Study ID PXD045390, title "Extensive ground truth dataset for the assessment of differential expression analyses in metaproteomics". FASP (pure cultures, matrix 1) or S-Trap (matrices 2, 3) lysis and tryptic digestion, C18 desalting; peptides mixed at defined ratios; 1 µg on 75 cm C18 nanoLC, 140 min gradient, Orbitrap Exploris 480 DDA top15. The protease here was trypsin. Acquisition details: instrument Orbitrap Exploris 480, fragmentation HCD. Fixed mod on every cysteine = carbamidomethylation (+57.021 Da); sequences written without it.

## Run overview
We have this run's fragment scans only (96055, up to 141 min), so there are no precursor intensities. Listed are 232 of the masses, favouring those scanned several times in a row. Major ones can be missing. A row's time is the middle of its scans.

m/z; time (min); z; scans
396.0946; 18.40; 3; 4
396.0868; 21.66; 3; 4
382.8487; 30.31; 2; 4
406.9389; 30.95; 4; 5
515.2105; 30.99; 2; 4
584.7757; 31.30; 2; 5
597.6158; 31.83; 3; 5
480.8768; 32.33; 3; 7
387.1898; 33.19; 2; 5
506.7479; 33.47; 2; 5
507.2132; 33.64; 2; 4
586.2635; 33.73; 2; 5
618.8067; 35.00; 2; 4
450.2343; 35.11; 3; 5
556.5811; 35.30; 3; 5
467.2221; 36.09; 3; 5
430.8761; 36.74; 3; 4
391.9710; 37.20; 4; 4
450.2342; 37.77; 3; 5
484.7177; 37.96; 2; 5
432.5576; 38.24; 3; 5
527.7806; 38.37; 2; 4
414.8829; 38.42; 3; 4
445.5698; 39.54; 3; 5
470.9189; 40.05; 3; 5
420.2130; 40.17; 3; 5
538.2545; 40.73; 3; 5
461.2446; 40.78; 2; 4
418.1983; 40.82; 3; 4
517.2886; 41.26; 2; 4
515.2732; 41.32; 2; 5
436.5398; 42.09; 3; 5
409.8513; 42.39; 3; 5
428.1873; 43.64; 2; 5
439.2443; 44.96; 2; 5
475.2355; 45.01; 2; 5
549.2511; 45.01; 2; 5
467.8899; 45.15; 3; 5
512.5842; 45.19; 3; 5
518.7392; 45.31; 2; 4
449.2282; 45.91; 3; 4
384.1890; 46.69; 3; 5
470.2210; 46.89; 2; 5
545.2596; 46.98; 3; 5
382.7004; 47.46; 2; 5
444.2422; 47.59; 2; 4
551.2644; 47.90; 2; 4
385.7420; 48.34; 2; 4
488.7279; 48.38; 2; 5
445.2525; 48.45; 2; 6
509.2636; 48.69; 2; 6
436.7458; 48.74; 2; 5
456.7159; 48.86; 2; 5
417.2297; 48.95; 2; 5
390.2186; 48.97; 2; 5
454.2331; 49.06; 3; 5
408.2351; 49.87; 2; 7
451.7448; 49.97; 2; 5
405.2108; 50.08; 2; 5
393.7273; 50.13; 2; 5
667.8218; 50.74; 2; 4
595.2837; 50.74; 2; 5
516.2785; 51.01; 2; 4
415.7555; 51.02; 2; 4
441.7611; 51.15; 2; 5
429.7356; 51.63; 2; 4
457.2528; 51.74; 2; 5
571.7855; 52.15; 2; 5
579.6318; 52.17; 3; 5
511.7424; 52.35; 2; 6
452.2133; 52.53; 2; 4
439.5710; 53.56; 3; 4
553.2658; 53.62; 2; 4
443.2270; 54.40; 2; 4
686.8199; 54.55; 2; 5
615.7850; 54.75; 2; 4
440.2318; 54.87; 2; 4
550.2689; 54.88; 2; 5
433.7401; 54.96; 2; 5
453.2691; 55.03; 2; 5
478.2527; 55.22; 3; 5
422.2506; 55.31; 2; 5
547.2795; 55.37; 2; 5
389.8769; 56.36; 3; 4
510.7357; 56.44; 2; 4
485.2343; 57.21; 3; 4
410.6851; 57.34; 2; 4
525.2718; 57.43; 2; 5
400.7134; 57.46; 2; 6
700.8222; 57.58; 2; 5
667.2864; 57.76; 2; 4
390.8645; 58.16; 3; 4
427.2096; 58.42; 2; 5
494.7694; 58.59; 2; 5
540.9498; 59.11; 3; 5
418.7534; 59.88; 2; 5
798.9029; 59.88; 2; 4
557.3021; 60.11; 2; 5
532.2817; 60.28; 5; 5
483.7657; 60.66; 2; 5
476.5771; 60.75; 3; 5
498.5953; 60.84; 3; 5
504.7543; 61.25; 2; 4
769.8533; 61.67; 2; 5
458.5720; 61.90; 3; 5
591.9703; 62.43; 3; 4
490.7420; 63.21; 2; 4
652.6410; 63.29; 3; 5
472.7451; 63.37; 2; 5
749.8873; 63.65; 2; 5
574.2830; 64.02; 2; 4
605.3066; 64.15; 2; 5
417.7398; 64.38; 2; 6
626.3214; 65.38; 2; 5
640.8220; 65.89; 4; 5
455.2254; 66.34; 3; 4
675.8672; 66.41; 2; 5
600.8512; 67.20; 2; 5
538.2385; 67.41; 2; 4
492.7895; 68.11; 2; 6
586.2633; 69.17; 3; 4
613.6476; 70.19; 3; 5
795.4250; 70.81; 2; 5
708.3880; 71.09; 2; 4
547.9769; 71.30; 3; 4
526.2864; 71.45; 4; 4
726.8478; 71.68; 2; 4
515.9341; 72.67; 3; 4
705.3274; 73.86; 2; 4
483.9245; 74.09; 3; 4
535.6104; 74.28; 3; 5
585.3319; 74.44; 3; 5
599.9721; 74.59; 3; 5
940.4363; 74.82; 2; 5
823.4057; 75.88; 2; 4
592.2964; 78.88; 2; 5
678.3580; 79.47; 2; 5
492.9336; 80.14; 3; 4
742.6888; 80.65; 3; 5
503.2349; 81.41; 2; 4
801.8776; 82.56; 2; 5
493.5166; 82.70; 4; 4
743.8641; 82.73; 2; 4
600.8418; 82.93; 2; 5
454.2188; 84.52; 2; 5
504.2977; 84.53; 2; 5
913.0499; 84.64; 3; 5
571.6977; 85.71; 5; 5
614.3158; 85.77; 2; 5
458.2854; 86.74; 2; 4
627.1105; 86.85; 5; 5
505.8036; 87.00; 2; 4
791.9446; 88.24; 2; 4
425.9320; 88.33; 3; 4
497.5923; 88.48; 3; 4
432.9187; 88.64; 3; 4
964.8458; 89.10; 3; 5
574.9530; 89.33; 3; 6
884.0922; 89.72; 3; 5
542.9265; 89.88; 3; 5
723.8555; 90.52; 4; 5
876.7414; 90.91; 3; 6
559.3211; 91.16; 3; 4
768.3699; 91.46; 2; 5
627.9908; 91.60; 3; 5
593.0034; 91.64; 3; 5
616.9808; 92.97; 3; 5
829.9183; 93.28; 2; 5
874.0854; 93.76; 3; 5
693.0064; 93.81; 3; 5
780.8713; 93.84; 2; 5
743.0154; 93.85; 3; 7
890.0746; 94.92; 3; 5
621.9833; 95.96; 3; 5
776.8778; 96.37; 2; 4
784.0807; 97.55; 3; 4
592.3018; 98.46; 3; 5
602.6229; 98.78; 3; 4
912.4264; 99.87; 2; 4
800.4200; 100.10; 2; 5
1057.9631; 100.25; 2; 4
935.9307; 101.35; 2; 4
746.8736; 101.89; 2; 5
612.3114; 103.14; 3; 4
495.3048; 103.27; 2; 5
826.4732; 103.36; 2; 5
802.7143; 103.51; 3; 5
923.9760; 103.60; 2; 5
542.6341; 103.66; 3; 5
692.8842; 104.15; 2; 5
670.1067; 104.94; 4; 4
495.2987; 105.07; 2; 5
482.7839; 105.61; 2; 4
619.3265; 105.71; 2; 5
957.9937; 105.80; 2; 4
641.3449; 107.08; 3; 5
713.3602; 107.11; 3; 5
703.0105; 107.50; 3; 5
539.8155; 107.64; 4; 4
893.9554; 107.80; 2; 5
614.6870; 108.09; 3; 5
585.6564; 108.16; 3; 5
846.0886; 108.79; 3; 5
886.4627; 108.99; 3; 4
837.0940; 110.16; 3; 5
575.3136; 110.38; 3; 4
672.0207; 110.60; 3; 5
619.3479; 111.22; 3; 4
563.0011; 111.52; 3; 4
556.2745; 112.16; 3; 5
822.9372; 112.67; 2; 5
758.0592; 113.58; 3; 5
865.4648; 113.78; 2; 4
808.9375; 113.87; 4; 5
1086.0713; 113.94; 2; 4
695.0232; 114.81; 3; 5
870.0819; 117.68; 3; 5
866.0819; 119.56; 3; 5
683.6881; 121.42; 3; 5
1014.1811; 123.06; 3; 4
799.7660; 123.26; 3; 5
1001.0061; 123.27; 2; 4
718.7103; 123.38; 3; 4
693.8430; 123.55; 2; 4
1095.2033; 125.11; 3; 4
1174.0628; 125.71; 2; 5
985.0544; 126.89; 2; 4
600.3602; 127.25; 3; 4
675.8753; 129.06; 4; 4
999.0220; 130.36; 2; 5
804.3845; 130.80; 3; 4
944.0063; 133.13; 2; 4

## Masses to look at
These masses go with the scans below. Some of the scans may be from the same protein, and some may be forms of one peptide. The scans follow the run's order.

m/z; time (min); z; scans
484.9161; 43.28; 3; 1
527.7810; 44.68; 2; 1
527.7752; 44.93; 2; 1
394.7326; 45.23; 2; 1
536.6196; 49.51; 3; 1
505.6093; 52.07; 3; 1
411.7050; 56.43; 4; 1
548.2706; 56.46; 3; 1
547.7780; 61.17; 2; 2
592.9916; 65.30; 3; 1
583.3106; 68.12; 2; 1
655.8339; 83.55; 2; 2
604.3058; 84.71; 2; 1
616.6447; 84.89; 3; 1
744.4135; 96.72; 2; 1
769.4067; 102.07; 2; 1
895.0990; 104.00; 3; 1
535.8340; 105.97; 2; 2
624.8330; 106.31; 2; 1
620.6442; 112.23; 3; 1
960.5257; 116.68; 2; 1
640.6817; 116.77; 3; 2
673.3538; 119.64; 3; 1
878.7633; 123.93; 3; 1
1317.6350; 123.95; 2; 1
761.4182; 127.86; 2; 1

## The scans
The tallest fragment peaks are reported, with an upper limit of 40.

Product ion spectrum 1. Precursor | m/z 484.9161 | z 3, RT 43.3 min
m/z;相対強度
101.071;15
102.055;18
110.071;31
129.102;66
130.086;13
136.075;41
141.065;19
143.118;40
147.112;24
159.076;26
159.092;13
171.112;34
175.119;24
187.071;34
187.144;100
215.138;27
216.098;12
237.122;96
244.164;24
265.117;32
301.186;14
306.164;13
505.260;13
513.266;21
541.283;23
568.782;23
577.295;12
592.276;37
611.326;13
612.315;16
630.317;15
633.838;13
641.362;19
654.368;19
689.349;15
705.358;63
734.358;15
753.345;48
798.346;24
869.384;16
Best match: GELQAYHLAHSAR (confidence 0.99)
From: RNA polymerase sigma factor (RL1473, Q1MJ92, Rhizobium johnstonii)
Fragment ions: 101.07 [immonium Q] | 102.06 [immonium E] | 110.07 [immonium H] | 136.08 [immonium Y] | 159.08 [a2] | 175.12 [y1] | 187.07 [b2] | 513.27 [y9²⁺] | 541.28 [y5] | 568.78 [y10-NH3²⁺] | 577.30 [y10²⁺] | 633.84 [y11²⁺] | 654.37 [y6] | 689.35 [y12-H2O²⁺]

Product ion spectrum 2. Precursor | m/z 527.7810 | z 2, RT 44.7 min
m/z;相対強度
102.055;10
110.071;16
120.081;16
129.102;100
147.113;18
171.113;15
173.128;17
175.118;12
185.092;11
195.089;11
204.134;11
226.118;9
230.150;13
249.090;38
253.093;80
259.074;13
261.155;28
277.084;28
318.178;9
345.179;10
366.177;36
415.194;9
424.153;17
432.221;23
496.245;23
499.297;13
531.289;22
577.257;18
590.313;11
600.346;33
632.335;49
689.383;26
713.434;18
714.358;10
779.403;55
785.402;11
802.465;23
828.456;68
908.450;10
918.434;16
Best match: DHIVTLDNK (confidence 0.99)
From: Aldose epimerase family protein (pRL90061, Q1M8N0, Rhizobium johnstonii)
Fragment ions: 110.07 [immonium H] | 129.10 [y1-H2O] | 147.11 [y1] | 253.09 [b2] | 261.16 [y2] | 366.18 [b3] | 590.31 [y5] | 689.38 [y6] | 802.47 [y7] | 908.45 [b8]
Likely interfering peptide: M[Oxidation]EFTVNNGK [z=2] - 204.13 [y2] | 277.08 [b2] | 318.18 [y3] | 424.15 [b3] | 432.22 [y4] | 531.29 [y5] | 632.34 [y6] | 779.40 [y7]

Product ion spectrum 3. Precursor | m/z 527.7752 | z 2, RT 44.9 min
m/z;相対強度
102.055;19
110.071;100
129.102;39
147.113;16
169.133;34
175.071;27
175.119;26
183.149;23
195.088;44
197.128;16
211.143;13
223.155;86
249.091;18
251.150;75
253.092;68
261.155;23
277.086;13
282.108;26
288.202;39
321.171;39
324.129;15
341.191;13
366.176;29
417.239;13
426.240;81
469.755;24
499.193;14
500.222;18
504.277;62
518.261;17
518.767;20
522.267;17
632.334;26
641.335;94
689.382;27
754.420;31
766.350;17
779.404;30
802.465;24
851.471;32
Best match: DSPLHSEIR selected as M+1 (confidence 0.90) or DHIVTLDNK (confidence 0.05)
Another sequence also explains some of the peaks.
From: DNAJ chaperone family protein (RL4350, Q1MB48, Rhizobium johnstonii)
Fragment ions, taking the likeliest candidate: 102.06 [immonium E] | 110.07 [immonium H] | 175.07 [a2] | 175.12 [y1] | 183.15 [int. PL-CO] | 211.14 [int. PL] | 223.16 [int. LH-CO] | 251.15 [int. LH] | 282.11 [b3-H2O] | 288.20 [y2] | 321.17 [y5²⁺] | 426.24 [y7²⁺] | 469.76 [y8²⁺] | 504.28 [y4] | 518.26 [parent-H2O²⁺] | 518.77 [parent-H2O²⁺ M+1] | 641.34 [y5] | 754.42 [y6] | 851.47 [y7]

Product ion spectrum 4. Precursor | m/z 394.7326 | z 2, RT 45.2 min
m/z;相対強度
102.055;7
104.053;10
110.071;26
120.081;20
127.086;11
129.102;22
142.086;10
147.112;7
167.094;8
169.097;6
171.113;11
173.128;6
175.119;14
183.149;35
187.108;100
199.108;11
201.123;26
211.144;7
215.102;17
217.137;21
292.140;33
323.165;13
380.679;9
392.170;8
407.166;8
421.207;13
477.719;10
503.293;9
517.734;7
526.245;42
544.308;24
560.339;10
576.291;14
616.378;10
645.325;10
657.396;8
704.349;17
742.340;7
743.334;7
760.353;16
Best match: unknown

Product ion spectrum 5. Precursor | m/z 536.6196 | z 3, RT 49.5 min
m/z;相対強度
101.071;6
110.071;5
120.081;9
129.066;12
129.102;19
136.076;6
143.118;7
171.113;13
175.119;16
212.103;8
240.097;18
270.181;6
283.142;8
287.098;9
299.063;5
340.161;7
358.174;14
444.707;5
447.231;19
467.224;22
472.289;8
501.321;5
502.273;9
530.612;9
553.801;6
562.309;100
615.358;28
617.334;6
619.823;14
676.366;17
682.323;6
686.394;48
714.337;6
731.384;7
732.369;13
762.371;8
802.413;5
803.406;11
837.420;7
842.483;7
Best match: QQIM[Oxidation]TLAIEEFIR (confidence 0.65)
From: IS91 family transposase (ELI03_20725, A0A4Q8Y3Q5, Rhizobium leguminosarum), if the peptide is right
Fragment ions: 101.07 [a1] | 120.08 [immonium F] | 175.12 [y1] | 240.10 [b2-NH3] | 530.61 [parent-H2O³⁺] | 619.82 [y10²⁺] | 676.37 [y11²⁺] | 714.34 [b6-NH3] | 731.38 [b6] | 802.41 [b7]
Likely interfering peptide: GGDGVANAAALR [z=2] - 287.10 [b4] | 615.36 [y6] | 686.39 [y7] | 842.48 [y9]

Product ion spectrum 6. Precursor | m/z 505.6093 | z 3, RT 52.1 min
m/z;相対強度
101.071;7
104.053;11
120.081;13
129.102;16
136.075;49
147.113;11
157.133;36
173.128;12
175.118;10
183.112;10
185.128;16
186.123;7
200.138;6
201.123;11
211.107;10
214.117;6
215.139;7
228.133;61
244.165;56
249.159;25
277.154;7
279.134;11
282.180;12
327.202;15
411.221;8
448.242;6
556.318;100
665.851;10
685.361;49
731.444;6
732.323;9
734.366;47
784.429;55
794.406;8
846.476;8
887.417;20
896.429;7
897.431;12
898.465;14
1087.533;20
Best match: ALTVTAEVTNRDPK (confidence 0.40)
From: Aldose epimerase family protein (pRL90061, Q1M8N0, Rhizobium johnstonii), if the peptide is right
Fragment ions: 129.10 [y1-H2O] | 147.11 [y1] | 157.13 [a2] | 185.13 [b2] | 244.17 [y2] | 665.85 [y12²⁺]

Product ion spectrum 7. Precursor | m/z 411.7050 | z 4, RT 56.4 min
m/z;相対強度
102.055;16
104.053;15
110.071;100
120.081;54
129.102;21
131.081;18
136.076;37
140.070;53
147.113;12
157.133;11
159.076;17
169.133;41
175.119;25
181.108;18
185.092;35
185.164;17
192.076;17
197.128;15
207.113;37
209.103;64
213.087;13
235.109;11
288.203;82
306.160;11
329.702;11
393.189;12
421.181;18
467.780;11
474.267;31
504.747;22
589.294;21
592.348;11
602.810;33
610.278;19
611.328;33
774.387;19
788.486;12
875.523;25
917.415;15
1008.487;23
Best match: ETAHPVSFYHADLR selected as M+1 (confidence 0.99)
From: Nodulation protein, 3-oxoacyl-(Acyl carrier protein) reductase (RL0917, Q1MKU0, Rhizobium johnstonii)
Fragment ions: 102.06 [a1] | 110.07 [immonium H] | 120.08 [immonium F] | 136.08 [immonium Y] | 169.13 [int. PV-CO] | 175.12 [y1] | 181.11 [int. AH-CO] | 197.13 [int. PV] | 207.11 [int. SF-CO] | 209.10 [int. AH] | 213.09 [b2-H2O] | 235.11 [int. SF] | 288.20 [y2] | 421.18 [b4-H2O] | 474.27 [y4] | 504.75 [y8²⁺] | 602.81 [y10²⁺] | 611.33 [y5] | 774.39 [y6] | 1008.49 [y8]

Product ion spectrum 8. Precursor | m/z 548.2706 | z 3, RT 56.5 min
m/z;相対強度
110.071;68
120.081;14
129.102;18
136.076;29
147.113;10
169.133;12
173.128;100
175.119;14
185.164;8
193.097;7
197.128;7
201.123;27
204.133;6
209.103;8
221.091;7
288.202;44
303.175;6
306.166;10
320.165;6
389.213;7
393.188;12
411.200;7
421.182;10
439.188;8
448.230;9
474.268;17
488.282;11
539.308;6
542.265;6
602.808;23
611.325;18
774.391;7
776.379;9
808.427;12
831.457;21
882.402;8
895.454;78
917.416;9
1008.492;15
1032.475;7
Best match: ETAHPVSFYHADLR (confidence 0.99)
From: Nodulation protein, 3-oxoacyl-(Acyl carrier protein) reductase (RL0917, Q1MKU0, Rhizobium johnstonii)
Fragment ions: 110.07 [immonium H] | 120.08 [immonium F] | 136.08 [immonium Y] | 169.13 [int. PV-CO] | 175.12 [y1] | 197.13 [int. PV] | 209.10 [int. AH] | 288.20 [y2] | 306.17 [y5²⁺] | 411.20 [a4] | 421.18 [b4-H2O] | 439.19 [b4] | 474.27 [y4] | 542.27 [parent-H2O³⁺] | 602.81 [y10²⁺] | 611.33 [y5] | 774.39 [y6] | 1008.49 [y8] | 1032.48 [b9]

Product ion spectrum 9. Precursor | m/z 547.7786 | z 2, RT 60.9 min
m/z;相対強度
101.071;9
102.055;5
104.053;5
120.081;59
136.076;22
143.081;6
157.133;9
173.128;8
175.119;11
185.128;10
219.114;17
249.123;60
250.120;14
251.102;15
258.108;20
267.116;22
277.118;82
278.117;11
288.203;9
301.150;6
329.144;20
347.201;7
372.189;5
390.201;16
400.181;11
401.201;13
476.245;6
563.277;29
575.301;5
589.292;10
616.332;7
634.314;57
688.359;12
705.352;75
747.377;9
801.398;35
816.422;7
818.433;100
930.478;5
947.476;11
Best match: FELAASEATR (confidence 0.99)
From: Aldose epimerase family protein (pRL90061, Q1M8N0, Rhizobium johnstonii)
Fragment ions: 102.06 [immonium E] | 120.08 [immonium F] | 143.08 [int. AA] | 157.13 [int. LA-CO] | 175.12 [y1] | 185.13 [int. LA] | 249.12 [a2] | 277.12 [b2] | 347.20 [y3] | 372.19 [b3-H2O] | 390.20 [b3] | 476.25 [y4] | 563.28 [y5] | 634.31 [y6] | 705.35 [y7] | 818.43 [y8] | 947.48 [y9]

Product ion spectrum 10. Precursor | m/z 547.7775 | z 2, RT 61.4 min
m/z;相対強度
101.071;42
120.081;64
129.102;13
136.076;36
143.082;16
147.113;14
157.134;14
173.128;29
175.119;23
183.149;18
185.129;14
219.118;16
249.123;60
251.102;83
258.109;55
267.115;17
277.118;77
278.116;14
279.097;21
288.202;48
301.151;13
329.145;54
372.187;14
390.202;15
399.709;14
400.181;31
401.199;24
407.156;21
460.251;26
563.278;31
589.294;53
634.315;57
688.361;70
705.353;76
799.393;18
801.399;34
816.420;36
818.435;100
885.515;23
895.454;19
Same precursor as scan 9 and at about the same time. Shared peaks include scan 9's b2, b3, y1, y5, y6, y7 and y8.
Best match: FELAASEATR (confidence 0.99)
From: Aldose epimerase family protein (pRL90061, Q1M8N0, Rhizobium johnstonii)
Fragment ions: 120.08 [immonium F] | 175.12 [y1] | 249.12 [a2] | 277.12 [b2] | 372.19 [b3-H2O] | 390.20 [b3] | 563.28 [y5] | 634.32 [y6] | 705.35 [y7] | 818.44 [y8]

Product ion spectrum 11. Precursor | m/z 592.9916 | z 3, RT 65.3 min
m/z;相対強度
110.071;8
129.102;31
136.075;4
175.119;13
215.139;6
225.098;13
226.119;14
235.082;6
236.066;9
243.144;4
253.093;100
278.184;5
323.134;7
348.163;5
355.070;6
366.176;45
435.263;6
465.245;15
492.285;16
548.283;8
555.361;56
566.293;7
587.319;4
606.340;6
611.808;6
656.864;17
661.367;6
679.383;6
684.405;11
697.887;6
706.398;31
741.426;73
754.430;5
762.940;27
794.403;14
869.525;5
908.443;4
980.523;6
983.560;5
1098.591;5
Relative to scan 2, the neutral mass is about 722.41 Da heavier. The peaks in common include that scan's b2, b3 and b8. Shifted by that mass: scan 2's y1 to 869.53 (y8 here), y2 to 983.56 (y9 here).
Best match: DHIVTLDNKGEPALVR (confidence 0.99)
From: Aldose epimerase family protein (pRL90061, Q1M8N0, Rhizobium johnstonii)
Fragment ions: 110.07 [immonium H] | 175.12 [y1] | 215.14 [int. TL] | 225.10 [a2] | 235.08 [b2-H2O] | 243.14 [int. NK] | 253.09 [b2] | 278.18 [y5²⁺] | 348.16 [b3-H2O] | 366.18 [b3] | 435.26 [y8²⁺] | 465.25 [b4] | 492.29 [y9²⁺] | 548.28 [b5-H2O] | 555.36 [y5] | 566.29 [b5] | 587.32 [parent-NH3³⁺] | 606.34 [y11²⁺] | 611.81 [b11²⁺] | 656.86 [y12²⁺] | 661.37 [b6-H2O] | 679.38 [b6] | 684.41 [y6] | 697.89 [y13-NH3²⁺] | 706.40 [y13²⁺] | 741.43 [y7] | 754.43 [y14-NH3²⁺] | 762.94 [y14²⁺] | 794.40 [b7] | 869.53 [y8] | 908.44 [b8] | 983.56 [y9] | 1098.59 [y10]

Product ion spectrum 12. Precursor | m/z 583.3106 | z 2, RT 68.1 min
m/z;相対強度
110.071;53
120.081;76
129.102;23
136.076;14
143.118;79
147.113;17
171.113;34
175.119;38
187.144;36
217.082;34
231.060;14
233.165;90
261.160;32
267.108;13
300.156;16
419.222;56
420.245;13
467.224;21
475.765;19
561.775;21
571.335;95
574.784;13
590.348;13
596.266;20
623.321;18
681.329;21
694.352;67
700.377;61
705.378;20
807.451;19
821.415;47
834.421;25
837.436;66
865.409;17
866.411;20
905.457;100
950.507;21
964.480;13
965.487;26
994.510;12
Best match: SIYDIIEANK (confidence 0.45)
From: 4-O-beta-D-mannosyl-D-glucose phosphorylase (ERS852557_02335, A0A174SP25, Bacteroides thetaiotaomicron), if the peptide is right
Fragment ions: 129.10 [y1-H2O] | 136.08 [immonium Y] | 147.11 [y1] | 261.16 [y2] | 705.38 [b6] | 834.42 [b7] | 905.46 [b8] | 965.49 [y8]

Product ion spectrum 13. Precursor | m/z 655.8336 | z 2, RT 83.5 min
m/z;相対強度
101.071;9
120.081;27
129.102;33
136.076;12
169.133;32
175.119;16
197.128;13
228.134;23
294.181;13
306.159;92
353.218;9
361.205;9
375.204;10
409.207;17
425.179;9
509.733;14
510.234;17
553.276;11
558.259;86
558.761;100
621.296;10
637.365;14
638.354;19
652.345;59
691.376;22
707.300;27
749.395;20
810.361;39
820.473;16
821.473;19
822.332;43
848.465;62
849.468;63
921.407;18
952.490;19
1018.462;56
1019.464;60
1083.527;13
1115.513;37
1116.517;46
Best match: LNMGGFPAYAAAK (confidence 0.90)
From: Nodulation protein, 3-oxoacyl-(Acyl carrier protein) reductase (RL0917, Q1MKU0, Rhizobium johnstonii)
Fragment ions: 120.08 [immonium F] | 129.10 [y1-H2O] | 136.08 [immonium Y] | 228.13 [b2] | 691.38 [y7] | 952.49 [y10] | 1083.53 [y11]
Likely interfering peptide: VKGGYFPVPPVDSAQDMR [z=3] - 175.12 [y1] | 306.16 [y2] | 652.35 [b6] | 749.40 [b7] | 848.47 [b8] | 921.41 [y8] | 1018.46 [y9] | 1115.51 [y10]

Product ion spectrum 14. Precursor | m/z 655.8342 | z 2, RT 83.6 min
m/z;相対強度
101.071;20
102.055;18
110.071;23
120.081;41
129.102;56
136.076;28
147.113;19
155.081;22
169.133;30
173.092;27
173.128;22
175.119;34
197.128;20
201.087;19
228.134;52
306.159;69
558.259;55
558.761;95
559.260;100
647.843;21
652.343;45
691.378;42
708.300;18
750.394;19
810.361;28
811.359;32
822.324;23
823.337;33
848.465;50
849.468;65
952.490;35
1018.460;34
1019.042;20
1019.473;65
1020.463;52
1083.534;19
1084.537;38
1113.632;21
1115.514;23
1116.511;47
The same precursor as scan 13 and at about the same time. Recurring here: scan 13's b2, y7, y10 and y11.
Best match: LNMGGFPAYAAAK (confidence 0.90)
From: Nodulation protein, 3-oxoacyl-(Acyl carrier protein) reductase (RL0917, Q1MKU0, Rhizobium johnstonii)
Fragment ions: 120.08 [immonium F] | 129.10 [y1-H2O] | 136.08 [immonium Y] | 147.11 [y1] | 228.13 [b2] | 691.38 [y7] | 952.49 [y10] | 1083.53 [y11]
Likely interfering peptide: VKGGYFPVPPVDSAQDMR [z=3] - 175.12 [y1] | 306.16 [y2] | 652.34 [b6] | 848.47 [b8] | 1018.46 [y9] | 1115.51 [y10]

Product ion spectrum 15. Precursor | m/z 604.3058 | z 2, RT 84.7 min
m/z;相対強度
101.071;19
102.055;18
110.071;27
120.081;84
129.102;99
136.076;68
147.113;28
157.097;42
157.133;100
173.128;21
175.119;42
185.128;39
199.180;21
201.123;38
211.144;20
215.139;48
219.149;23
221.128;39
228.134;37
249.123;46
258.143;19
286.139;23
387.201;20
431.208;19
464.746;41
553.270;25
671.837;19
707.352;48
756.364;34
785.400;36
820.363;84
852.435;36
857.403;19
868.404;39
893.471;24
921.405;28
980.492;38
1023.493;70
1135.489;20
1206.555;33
Best match: AIGDFQLMQGK (confidence 0.60)
From: Isovaleryl-CoA dehydrogenase, mitochondrial (ivdH, Q1M7K8, Rhizobium johnstonii), if the peptide is right
Fragment ions: 101.07 [immonium Q] | 120.08 [immonium F] | 129.10 [y1-H2O] | 147.11 [y1] | 157.13 [a2] | 185.13 [b2] | 286.14 [int. IGD] | 1023.49 [y9]

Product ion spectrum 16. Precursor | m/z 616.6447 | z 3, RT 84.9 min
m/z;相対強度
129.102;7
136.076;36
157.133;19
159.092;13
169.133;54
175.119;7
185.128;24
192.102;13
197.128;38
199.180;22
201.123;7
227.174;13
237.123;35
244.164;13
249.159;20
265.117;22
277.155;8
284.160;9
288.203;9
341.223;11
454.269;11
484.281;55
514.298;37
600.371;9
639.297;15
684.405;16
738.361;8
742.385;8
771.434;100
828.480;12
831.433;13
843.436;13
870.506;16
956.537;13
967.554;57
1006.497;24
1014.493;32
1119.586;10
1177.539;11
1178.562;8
Best match: IAIDGTVYPMAQHGFAR selected as M+1 (confidence 0.45)
From: Aldose epimerase family protein (pRL90061, Q1M8N0, Rhizobium johnstonii), if the peptide is right
Fragment ions: 136.08 [immonium Y] | 157.13 [a2] | 175.12 [y1] | 185.13 [b2] | 1014.49 [y9] | 1177.54 [y10]

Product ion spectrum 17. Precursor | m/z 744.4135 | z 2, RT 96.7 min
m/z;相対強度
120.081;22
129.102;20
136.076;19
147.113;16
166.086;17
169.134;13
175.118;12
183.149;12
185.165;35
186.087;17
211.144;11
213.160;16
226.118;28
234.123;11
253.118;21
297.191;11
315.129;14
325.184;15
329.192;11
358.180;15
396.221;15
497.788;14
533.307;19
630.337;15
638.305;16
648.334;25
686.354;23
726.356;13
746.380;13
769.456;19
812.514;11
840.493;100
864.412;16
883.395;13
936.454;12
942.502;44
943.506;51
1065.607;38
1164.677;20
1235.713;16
Best match: RPSTTILAPGAVASF (confidence 0.99)
From: Aldose epimerase family protein (pRL90061, Q1M8N0, Rhizobium johnstonii)
Fragment ions: 120.08 [immonium F] | 166.09 [y1] | 226.12 [int. APG] | 253.12 [y2] | 325.18 [int. PGAV] | 396.22 [int. PGAVA] | 497.79 [b10²⁺] | 533.31 [b11²⁺] | 648.33 [y7] | 769.46 [b7] | 840.49 [b8] | 1065.61 [b11] | 1164.68 [b12] | 1235.71 [b13]

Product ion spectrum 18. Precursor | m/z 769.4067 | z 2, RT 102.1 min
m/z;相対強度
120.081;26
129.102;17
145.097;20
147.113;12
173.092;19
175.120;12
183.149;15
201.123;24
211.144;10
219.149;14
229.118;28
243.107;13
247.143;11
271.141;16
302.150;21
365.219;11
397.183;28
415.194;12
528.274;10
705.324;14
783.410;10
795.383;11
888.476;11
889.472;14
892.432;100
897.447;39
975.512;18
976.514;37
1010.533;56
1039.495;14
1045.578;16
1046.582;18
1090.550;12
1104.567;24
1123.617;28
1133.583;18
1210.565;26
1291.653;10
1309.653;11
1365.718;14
Best match: TAGGGAIINMSSIAFK (confidence 0.90)
From: Nodulation protein, 3-oxoacyl-(Acyl carrier protein) reductase (RL0917, Q1MKU0, Rhizobium johnstonii)
Fragment ions: 120.08 [immonium F] | 129.10 [y1-H2O] | 145.10 [a2] | 147.11 [y1] | 173.09 [b2] | 243.11 [int. AGGG] | 365.22 [y3] | 397.18 [b6-H2O] | 415.19 [b6] | 528.27 [b7] | 783.41 [y7] | 897.45 [y8] | 1010.53 [y9] | 1123.62 [y10] | 1365.72 [y14]

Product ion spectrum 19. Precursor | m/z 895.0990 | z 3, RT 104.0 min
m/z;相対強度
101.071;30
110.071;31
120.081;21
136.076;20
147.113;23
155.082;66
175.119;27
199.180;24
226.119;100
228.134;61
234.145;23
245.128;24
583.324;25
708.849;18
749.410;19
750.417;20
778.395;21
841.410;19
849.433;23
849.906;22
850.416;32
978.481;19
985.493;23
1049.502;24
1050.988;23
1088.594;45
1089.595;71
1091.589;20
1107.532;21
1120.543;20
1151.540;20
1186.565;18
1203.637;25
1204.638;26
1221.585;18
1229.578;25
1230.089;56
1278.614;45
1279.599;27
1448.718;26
Best match: PGAPFLCIEPWHGTAAEAGSASELSK (confidence 0.80) or PGAPFLCIEPWHGTAAEAGASSELSK (confidence 0.10)
Another sequence also explains some of the peaks.
Fragment ions, taking the likeliest candidate: 110.07 [immonium H] | 120.08 [immonium F] | 147.11 [y1] | 155.08 [b2] | 226.12 [b3] | 234.15 [y2] | 245.13 [int. PF] | 583.32 [b6] | 778.40 [y8] | 849.43 [y9] | 849.91 [y17²⁺] | 978.48 [y10] | 985.49 [b9] | 1049.50 [y11] | 1050.99 [y20²⁺] | 1107.53 [y21²⁺] | 1120.54 [y12] | 1221.59 [y13] | 1229.58 [y23²⁺] | 1230.09 [y23²⁺ M+1] | 1278.61 [y14]

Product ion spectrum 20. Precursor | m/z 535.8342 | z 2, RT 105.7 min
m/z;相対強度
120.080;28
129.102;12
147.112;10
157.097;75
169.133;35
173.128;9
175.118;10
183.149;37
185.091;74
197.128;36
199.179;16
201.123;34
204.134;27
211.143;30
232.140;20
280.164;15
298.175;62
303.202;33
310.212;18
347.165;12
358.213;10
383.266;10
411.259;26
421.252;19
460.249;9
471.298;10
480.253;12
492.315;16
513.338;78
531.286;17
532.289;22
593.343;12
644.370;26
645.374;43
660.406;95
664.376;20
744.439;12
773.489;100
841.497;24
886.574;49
Best match: SPILFPIVGK (confidence 0.99)
From: Aldose epimerase family protein (pRL90061, Q1M8N0, Rhizobium johnstonii)
Fragment ions: 120.08 [immonium F] | 129.10 [y1-H2O] | 147.11 [y1] | 157.10 [a2] | 183.15 [int. PI-CO] | 185.09 [b2] | 204.13 [y2] | 211.14 [int. PI] | 280.16 [b3-H2O] | 298.18 [b3] | 303.20 [y3] | 310.21 [int. PIV] | 358.21 [int. LFP] | 383.27 [a4] | 411.26 [b4] | 471.30 [int. PILF] | 492.32 [y9²⁺] | 513.34 [y5] | 660.41 [y6] | 773.49 [y7] | 886.57 [y8]

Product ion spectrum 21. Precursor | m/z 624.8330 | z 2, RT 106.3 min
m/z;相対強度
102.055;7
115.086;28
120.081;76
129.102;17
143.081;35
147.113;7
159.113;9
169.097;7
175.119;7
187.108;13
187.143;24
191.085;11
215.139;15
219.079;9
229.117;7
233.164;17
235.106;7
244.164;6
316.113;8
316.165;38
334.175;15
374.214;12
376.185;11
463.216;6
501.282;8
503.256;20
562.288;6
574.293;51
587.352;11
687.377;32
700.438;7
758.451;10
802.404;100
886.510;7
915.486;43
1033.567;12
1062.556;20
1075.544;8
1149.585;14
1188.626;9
Best match: VSFIDIAEAAGR (confidence 0.99)
From: Nodulation protein, 3-oxoacyl-(Acyl carrier protein) reductase (RL0917, Q1MKU0, Rhizobium johnstonii)
Fragment ions: 102.06 [immonium E] | 120.08 [immonium F] | 159.11 [a2] | 169.10 [b2-H2O] | 175.12 [y1] | 187.11 [b2] | 229.12 [int. ID] | 235.11 [int. SF] | 316.17 [b3-H2O] | 334.18 [b3] | 374.21 [y4] | 376.19 [int. FID] | 463.22 [int. SFID] | 503.26 [y5] | 562.29 [b5] | 574.29 [y6] | 687.38 [y7] | 802.40 [y8] | 915.49 [y9] | 1062.56 [y10] | 1149.59 [y11]
Likely interfering peptide: AAADEVKLEDMLNGIGVK [z=3] - 143.08 [b2] | 147.11 [y1] | 587.35 [y6] | 700.44 [y7] | 1075.54 [y10] | 1188.63 [y11]

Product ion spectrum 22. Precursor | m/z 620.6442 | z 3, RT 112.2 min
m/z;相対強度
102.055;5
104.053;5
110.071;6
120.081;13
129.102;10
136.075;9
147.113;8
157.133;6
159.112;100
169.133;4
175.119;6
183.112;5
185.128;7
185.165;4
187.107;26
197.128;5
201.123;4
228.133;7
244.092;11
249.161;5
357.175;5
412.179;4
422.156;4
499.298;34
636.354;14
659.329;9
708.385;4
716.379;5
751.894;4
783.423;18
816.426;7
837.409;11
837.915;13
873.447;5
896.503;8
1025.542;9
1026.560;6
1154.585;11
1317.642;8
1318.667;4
Best match: SVGDALYEEIFHPVAGR (confidence 0.99)
From: DUF4406 domain-containing protein (RL1283, Q1MJT1, Rhizobium johnstonii)
Fragment ions: 102.06 [immonium E] | 110.07 [immonium H] | 120.08 [immonium F] | 136.08 [immonium Y] | 157.13 [int. AL-CO] | 159.11 [a2] | 169.13 [int. PV-CO] | 175.12 [y1] | 185.13 [int. AL] | 187.11 [b2] | 197.13 [int. PV] | 228.13 [int. VAG] | 244.09 [int. GDA] | 357.18 [int. GDAL] | 412.18 [b5-H2O] | 422.16 [int. YEE] | 499.30 [y5] | 636.35 [y6] | 659.33 [y11²⁺] | 783.42 [y7] | 837.41 [y15²⁺] | 837.92 [y15²⁺ M+1] | 896.50 [y8] | 1025.54 [y9] | 1154.59 [y10] | 1317.64 [y11]

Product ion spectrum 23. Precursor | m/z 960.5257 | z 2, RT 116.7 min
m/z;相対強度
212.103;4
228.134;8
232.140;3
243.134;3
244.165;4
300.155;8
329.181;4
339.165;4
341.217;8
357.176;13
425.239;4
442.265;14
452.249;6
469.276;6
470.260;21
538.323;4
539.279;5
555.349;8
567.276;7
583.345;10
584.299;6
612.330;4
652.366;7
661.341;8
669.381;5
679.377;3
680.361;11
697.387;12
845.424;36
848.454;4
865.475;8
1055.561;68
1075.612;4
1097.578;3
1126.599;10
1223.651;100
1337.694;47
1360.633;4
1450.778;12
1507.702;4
Best match: LEGGLINPAPLPSPFNAGR (confidence 0.99)
From: Aldose epimerase family protein (pRL90061, Q1M8N0, Rhizobium johnstonii)
Fragment ions: 212.10 [int. NP] | 228.13 [int. IN] | 232.14 [y2] | 243.13 [b2] | 300.16 [b3] | 329.18 [a4] | 339.17 [b4-H2O] | 341.22 [int. LIN] | 357.18 [b4] | 442.27 [a5] | 452.25 [b5-H2O] | 470.26 [b5] | 555.35 [a6] | 583.35 [b6] | 612.33 [y12²⁺] | 661.34 [y6] | 679.38 [b7-H2O] | 680.36 [b7-NH3] | 697.39 [b7] | 845.42 [y8] | 848.45 [b9-NH3] | 865.48 [b9] | 1055.56 [y10] | 1075.61 [b11] | 1126.60 [y11] | 1223.65 [y12] | 1337.69 [y13] | 1450.78 [y14]

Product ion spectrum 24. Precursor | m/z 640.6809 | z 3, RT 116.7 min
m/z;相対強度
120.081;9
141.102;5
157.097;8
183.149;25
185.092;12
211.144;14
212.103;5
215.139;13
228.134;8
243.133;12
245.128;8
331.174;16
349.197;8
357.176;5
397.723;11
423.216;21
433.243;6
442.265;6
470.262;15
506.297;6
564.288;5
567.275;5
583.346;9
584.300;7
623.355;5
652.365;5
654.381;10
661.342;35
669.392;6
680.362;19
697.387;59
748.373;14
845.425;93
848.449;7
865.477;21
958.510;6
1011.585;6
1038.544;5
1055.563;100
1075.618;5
The same neutral mass as scan 23, in a different charge state and at about the same time. Recurring here: that scan's b5, b6, b7, b9, b11, y6, y8 and y10.
Best match: LEGGLINPAPLPSPFNAGR (confidence 0.99)
From: Aldose epimerase family protein (pRL90061, Q1M8N0, Rhizobium johnstonii)
Fragment ions: 120.08 [immonium F] | 157.10 [int. PS-CO] | 183.15 [int. PL-CO] | 185.09 [int. PS] | 211.14 [int. PL] | 212.10 [int. NP] | 215.14 [a2] | 228.13 [int. IN] | 243.13 [b2] | 245.13 [int. PF] | 331.17 [y6²⁺] | 357.18 [b4] | 423.22 [y8²⁺] | 442.27 [a5] | 470.26 [b5] | 564.29 [y5] | 583.35 [b6] | 661.34 [y6] | 669.39 [a7] | 680.36 [b7-NH3] | 697.39 [b7] | 748.37 [y7] | 845.43 [y8] | 848.45 [b9-NH3] | 865.48 [b9] | 958.51 [y9] | 1038.54 [y10-NH3] | 1055.56 [y10] | 1075.62 [b11]

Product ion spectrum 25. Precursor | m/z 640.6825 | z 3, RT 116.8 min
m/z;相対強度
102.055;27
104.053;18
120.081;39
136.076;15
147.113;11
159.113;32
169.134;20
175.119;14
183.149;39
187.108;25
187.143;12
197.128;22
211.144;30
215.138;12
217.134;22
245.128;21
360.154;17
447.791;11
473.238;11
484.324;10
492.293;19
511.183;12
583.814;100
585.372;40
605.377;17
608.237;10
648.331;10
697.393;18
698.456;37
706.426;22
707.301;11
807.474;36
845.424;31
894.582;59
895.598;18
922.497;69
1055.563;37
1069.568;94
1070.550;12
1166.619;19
Same precursor as scan 24 and at about the same time. Shared peaks include that scan's b7, y8 and y10.
Best match: LEGGLINPAPLPSPFNAGR (confidence 0.60)
From: Aldose epimerase family protein (pRL90061, Q1M8N0, Rhizobium johnstonii), if the peptide is right
Fragment ions: 102.06 [immonium E] | 120.08 [immonium F] | 175.12 [y1] | 215.14 [a2] | 697.39 [b7] | 845.42 [y8] | 1055.56 [y10]

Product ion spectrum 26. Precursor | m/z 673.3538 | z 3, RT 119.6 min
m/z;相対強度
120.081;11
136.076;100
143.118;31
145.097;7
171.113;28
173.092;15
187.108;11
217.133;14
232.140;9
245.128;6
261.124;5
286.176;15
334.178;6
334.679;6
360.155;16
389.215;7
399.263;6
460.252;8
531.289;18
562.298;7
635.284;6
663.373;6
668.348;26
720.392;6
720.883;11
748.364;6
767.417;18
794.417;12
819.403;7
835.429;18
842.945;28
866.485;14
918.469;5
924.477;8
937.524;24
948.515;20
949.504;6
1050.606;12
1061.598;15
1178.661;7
Best match: AVYPFDFQLAVVHAVEGR (confidence 0.99)
From: Aldose epimerase family protein (pRL90061, Q1M8N0, Rhizobium johnstonii)
Fragment ions: 120.08 [immonium F] | 136.08 [immonium Y] | 143.12 [a2] | 171.11 [b2] | 217.13 [int. PF-CO] | 232.14 [y2] | 245.13 [int. PF] | 261.12 [int. YP] | 334.18 [b3] | 334.68 [y6²⁺] | 360.16 [int. PFD] | 460.25 [y4] | 531.29 [y5] | 562.30 [y15³⁺] | 635.28 [int. PFDFQ] | 663.37 [y12²⁺] | 668.35 [y6] | 720.88 [y13²⁺] | 748.36 [int. PFDFQL] | 767.42 [y7] | 794.42 [y14²⁺] | 842.95 [y15²⁺] | 866.49 [y8] | 924.48 [y16²⁺] | 937.52 [y9] | 1050.61 [y10] | 1178.66 [y11]
Likely interfering peptide: TAILLDAFLNQK [z=2] - 173.09 [b2] | 286.18 [b3] | 389.22 [y3] | 399.26 [b4] | 835.43 [y7] | 948.52 [y8] | 1061.60 [y9]

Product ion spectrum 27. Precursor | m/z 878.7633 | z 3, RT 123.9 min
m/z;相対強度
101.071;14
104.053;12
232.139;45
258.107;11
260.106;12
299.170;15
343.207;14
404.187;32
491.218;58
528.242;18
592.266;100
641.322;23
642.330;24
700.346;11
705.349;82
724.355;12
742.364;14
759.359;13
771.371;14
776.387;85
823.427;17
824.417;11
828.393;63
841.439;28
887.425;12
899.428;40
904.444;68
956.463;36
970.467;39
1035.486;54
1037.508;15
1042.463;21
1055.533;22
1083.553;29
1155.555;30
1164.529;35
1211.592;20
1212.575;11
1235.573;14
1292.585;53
Best match: IGNQDLTVDVSSLGAEMQALTSGDGR (confidence 0.99)
From: Aldose epimerase family protein (pRL90061, Q1M8N0, Rhizobium johnstonii)
Fragment ions: 101.07 [immonium Q] | 104.05 [immonium M] | 232.14 [y2] | 258.11 [int. GAE] | 260.11 [int. MQ] | 404.19 [y4] | 491.22 [y5] | 528.24 [b5] | 592.27 [y6] | 641.32 [b6] | 705.35 [y7] | 724.36 [b7-H2O] | 742.36 [b7] | 759.36 [y8-NH3] | 776.39 [y8] | 823.43 [b8-H2O] | 824.42 [b8-NH3] | 841.44 [b8] | 887.43 [y9-NH3] | 904.44 [y9] | 956.46 [b9] | 1035.49 [y10] | 1055.53 [b10] | 1164.53 [y11] | 1211.59 [b12-H2O] | 1212.58 [b12-NH3] | 1235.57 [y12] | 1292.59 [y13]
Likely interfering peptide: AGVDAGEVDEVILGQVLAAGEGQNPAR [z=3] - 343.21 [y3] | 642.33 [y6] | 771.37 [y7] | 828.39 [y8] | 899.43 [y9] | 970.47 [y10] | 1042.46 [b11] | 1083.55 [y11] | 1155.56 [b12]

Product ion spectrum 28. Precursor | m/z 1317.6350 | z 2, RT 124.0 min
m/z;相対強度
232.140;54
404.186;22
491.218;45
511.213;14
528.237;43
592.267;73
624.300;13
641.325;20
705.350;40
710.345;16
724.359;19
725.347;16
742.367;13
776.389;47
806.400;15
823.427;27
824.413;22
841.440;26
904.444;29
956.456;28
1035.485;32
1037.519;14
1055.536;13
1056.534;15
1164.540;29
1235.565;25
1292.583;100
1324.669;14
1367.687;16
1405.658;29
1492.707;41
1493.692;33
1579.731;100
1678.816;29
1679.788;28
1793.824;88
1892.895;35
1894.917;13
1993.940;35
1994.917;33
The same neutral mass as scan 27, at another charge and at about the same time. Recurring here: scan 27's y6, y7, y8, y9, y10, y11, y12 and y13.
Best match: IGNQDLTVDVSSLGAEMQALTSGDGR (confidence 0.98)
From: Aldose epimerase family protein (pRL90061, Q1M8N0, Rhizobium johnstonii)
Fragment ions: 232.14 [y2] | 404.19 [y4] | 491.22 [y5] | 511.21 [b5-NH3] | 528.24 [b5] | 592.27 [y6] | 624.30 [b6-NH3] | 641.33 [b6] | 705.35 [y7] | 724.36 [b7-H2O] | 725.35 [b7-NH3] | 742.37 [b7] | 776.39 [y8] | 823.43 [b8-H2O] | 824.41 [b8-NH3] | 841.44 [b8] | 904.44 [y9] | 956.46 [b9] | 1035.49 [y10] | 1037.52 [b10-H2O] | 1055.54 [b10] | 1056.53 [b10 M+1] | 1164.54 [y11] | 1235.57 [y12] | 1292.58 [y13] | 1324.67 [b13-H2O] | 1405.66 [y14] | 1492.71 [y15] | 1579.73 [y16] | 1678.82 [y17] | 1793.82 [y18] | 1892.90 [y19] | 1993.94 [y20]

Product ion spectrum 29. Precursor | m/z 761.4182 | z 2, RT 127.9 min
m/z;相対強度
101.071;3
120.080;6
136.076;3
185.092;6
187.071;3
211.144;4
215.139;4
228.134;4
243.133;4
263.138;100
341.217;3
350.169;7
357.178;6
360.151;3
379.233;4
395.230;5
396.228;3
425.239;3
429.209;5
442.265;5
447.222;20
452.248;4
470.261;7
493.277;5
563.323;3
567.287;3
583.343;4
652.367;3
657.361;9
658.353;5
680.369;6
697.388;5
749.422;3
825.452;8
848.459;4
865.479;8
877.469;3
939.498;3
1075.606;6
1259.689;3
Compared with scan 24, the neutral mass is about 398.20 Da lighter. Shared peaks include scan 24's b2, b4, b5, b6, b7, b9 and b11. Shifted by that mass: scan 24's y6 to 263.14 (y2 here), y7 to 350.17 (y3 here), y8 to 447.22 (y4 here), y10 to 657.36 (y6 here).
Best match: LEGGLINPAPLPSPF (confidence 0.99)
From: Aldose epimerase family protein (pRL90061, Q1M8N0, Rhizobium johnstonii)
Fragment ions: 120.08 [immonium F] | 185.09 [int. PS] | 187.07 [int. EG] | 211.14 [int. PL] | 215.14 [a2] | 228.13 [int. IN] | 243.13 [b2] | 263.14 [y2] | 341.22 [int. LIN] | 350.17 [y3] | 357.18 [b4] | 379.23 [int. PAPL] | 395.23 [int. PLPS] | 429.21 [y4-H2O] | 442.27 [a5] | 447.22 [y4] | 452.25 [b5-H2O] | 470.26 [b5] | 583.34 [b6] | 657.36 [y6] | 680.37 [b7-NH3] | 697.39 [b7] | 825.45 [y8] | 848.46 [b9-NH3] | 865.48 [b9] | 939.50 [y9] | 1075.61 [b11] | 1259.69 [b13]

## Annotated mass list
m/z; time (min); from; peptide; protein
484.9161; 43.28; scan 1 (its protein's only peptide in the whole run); GELQAYHLAHSAR; RNA polymerase sigma factor (Q1MJ92) (rests on one peptide)
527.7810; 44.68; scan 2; DHIVTLDNK; Aldose epimerase family protein (Q1M8N0)
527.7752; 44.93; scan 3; DSPLHSEIR selected as M+1; DNAJ chaperone family protein (Q1MB48)
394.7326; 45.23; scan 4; no label; -
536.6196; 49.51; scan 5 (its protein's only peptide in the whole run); QQIM[Oxidation]TLAIEEFIR (uncertain); IS91 family transposase (A0A4Q8Y3Q5), if the peptide is right (rests on one peptide)
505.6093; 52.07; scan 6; ALTVTAEVTNRDPK (only a guess); Aldose epimerase family protein (Q1M8N0), if the peptide is right
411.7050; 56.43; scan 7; ETAHPVSFYHADLR selected as M+1; Nodulation protein, 3-oxoacyl-(Acyl carrier protein) reductase (Q1MKU0)
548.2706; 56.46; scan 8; ETAHPVSFYHADLR; Nodulation protein, 3-oxoacyl-(Acyl carrier protein) reductase (Q1MKU0)
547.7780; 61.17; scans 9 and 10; FELAASEATR; Aldose epimerase family protein (Q1M8N0)
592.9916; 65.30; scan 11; DHIVTLDNKGEPALVR; Aldose epimerase family protein (Q1M8N0)
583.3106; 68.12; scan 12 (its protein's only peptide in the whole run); SIYDIIEANK (only a guess); 4-O-beta-D-mannosyl-D-glucose phosphorylase (A0A174SP25), if the peptide is right (rests on one peptide)
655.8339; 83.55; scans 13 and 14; LNMGGFPAYAAAK; Nodulation protein, 3-oxoacyl-(Acyl carrier protein) reductase (Q1MKU0)
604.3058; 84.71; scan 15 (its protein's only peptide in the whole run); AIGDFQLMQGK (uncertain); ivdH, if the peptide is right (rests on one peptide)
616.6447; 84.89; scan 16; IAIDGTVYPMAQHGFAR selected as M+1 (only a guess); Aldose epimerase family protein (Q1M8N0), if the peptide is right
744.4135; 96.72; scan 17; RPSTTILAPGAVASF; Aldose epimerase family protein (Q1M8N0)
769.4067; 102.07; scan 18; TAGGGAIINMSSIAFK; Nodulation protein, 3-oxoacyl-(Acyl carrier protein) reductase (Q1MKU0)
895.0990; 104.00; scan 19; PGAPFLCIEPWHGTAAEAGSASELSK (uncertain); -
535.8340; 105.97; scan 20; SPILFPIVGK; Aldose epimerase family protein (Q1M8N0)
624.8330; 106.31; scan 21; VSFIDIAEAAGR; Nodulation protein, 3-oxoacyl-(Acyl carrier protein) reductase (Q1MKU0)
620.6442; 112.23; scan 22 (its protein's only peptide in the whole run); SVGDALYEEIFHPVAGR; DUF4406 domain-containing protein (Q1MJT1) (rests on one peptide)
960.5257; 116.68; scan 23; LEGGLINPAPLPSPFNAGR; Aldose epimerase family protein (Q1M8N0)
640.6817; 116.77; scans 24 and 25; LEGGLINPAPLPSPFNAGR; Aldose epimerase family protein (Q1M8N0)
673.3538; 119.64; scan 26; AVYPFDFQLAVVHAVEGR; Aldose epimerase family protein (Q1M8N0)
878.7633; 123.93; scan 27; IGNQDLTVDVSSLGAEMQALTSGDGR; Aldose epimerase family protein (Q1M8N0)
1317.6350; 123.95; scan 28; IGNQDLTVDVSSLGAEMQALTSGDGR; Aldose epimerase family protein (Q1M8N0)
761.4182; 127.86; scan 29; LEGGLINPAPLPSPF; Aldose epimerase family protein (Q1M8N0)

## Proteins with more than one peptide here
- Scans 2, 9, 10, 11, 17, 20, 23, 24, 26, 27, 28 and 29: 9 peptides of Aldose epimerase family protein (pRL90061, Q1M8N0, Rhizobium johnstonii). These scans cover residues 19-44, 59-68, 106-133, 170-204 and 279-293 of its 301 residues. Scans 6, 16 and 25 may belong here too.
- Scans 7, 8, 13, 14, 18 and 21: 4 peptides of Nodulation protein, 3-oxoacyl-(Acyl carrier protein) reductase (RL0917, Q1MKU0, Rhizobium johnstonii). These scans cover residues 38-49, 58-71 and 137-165 of its 254 residues.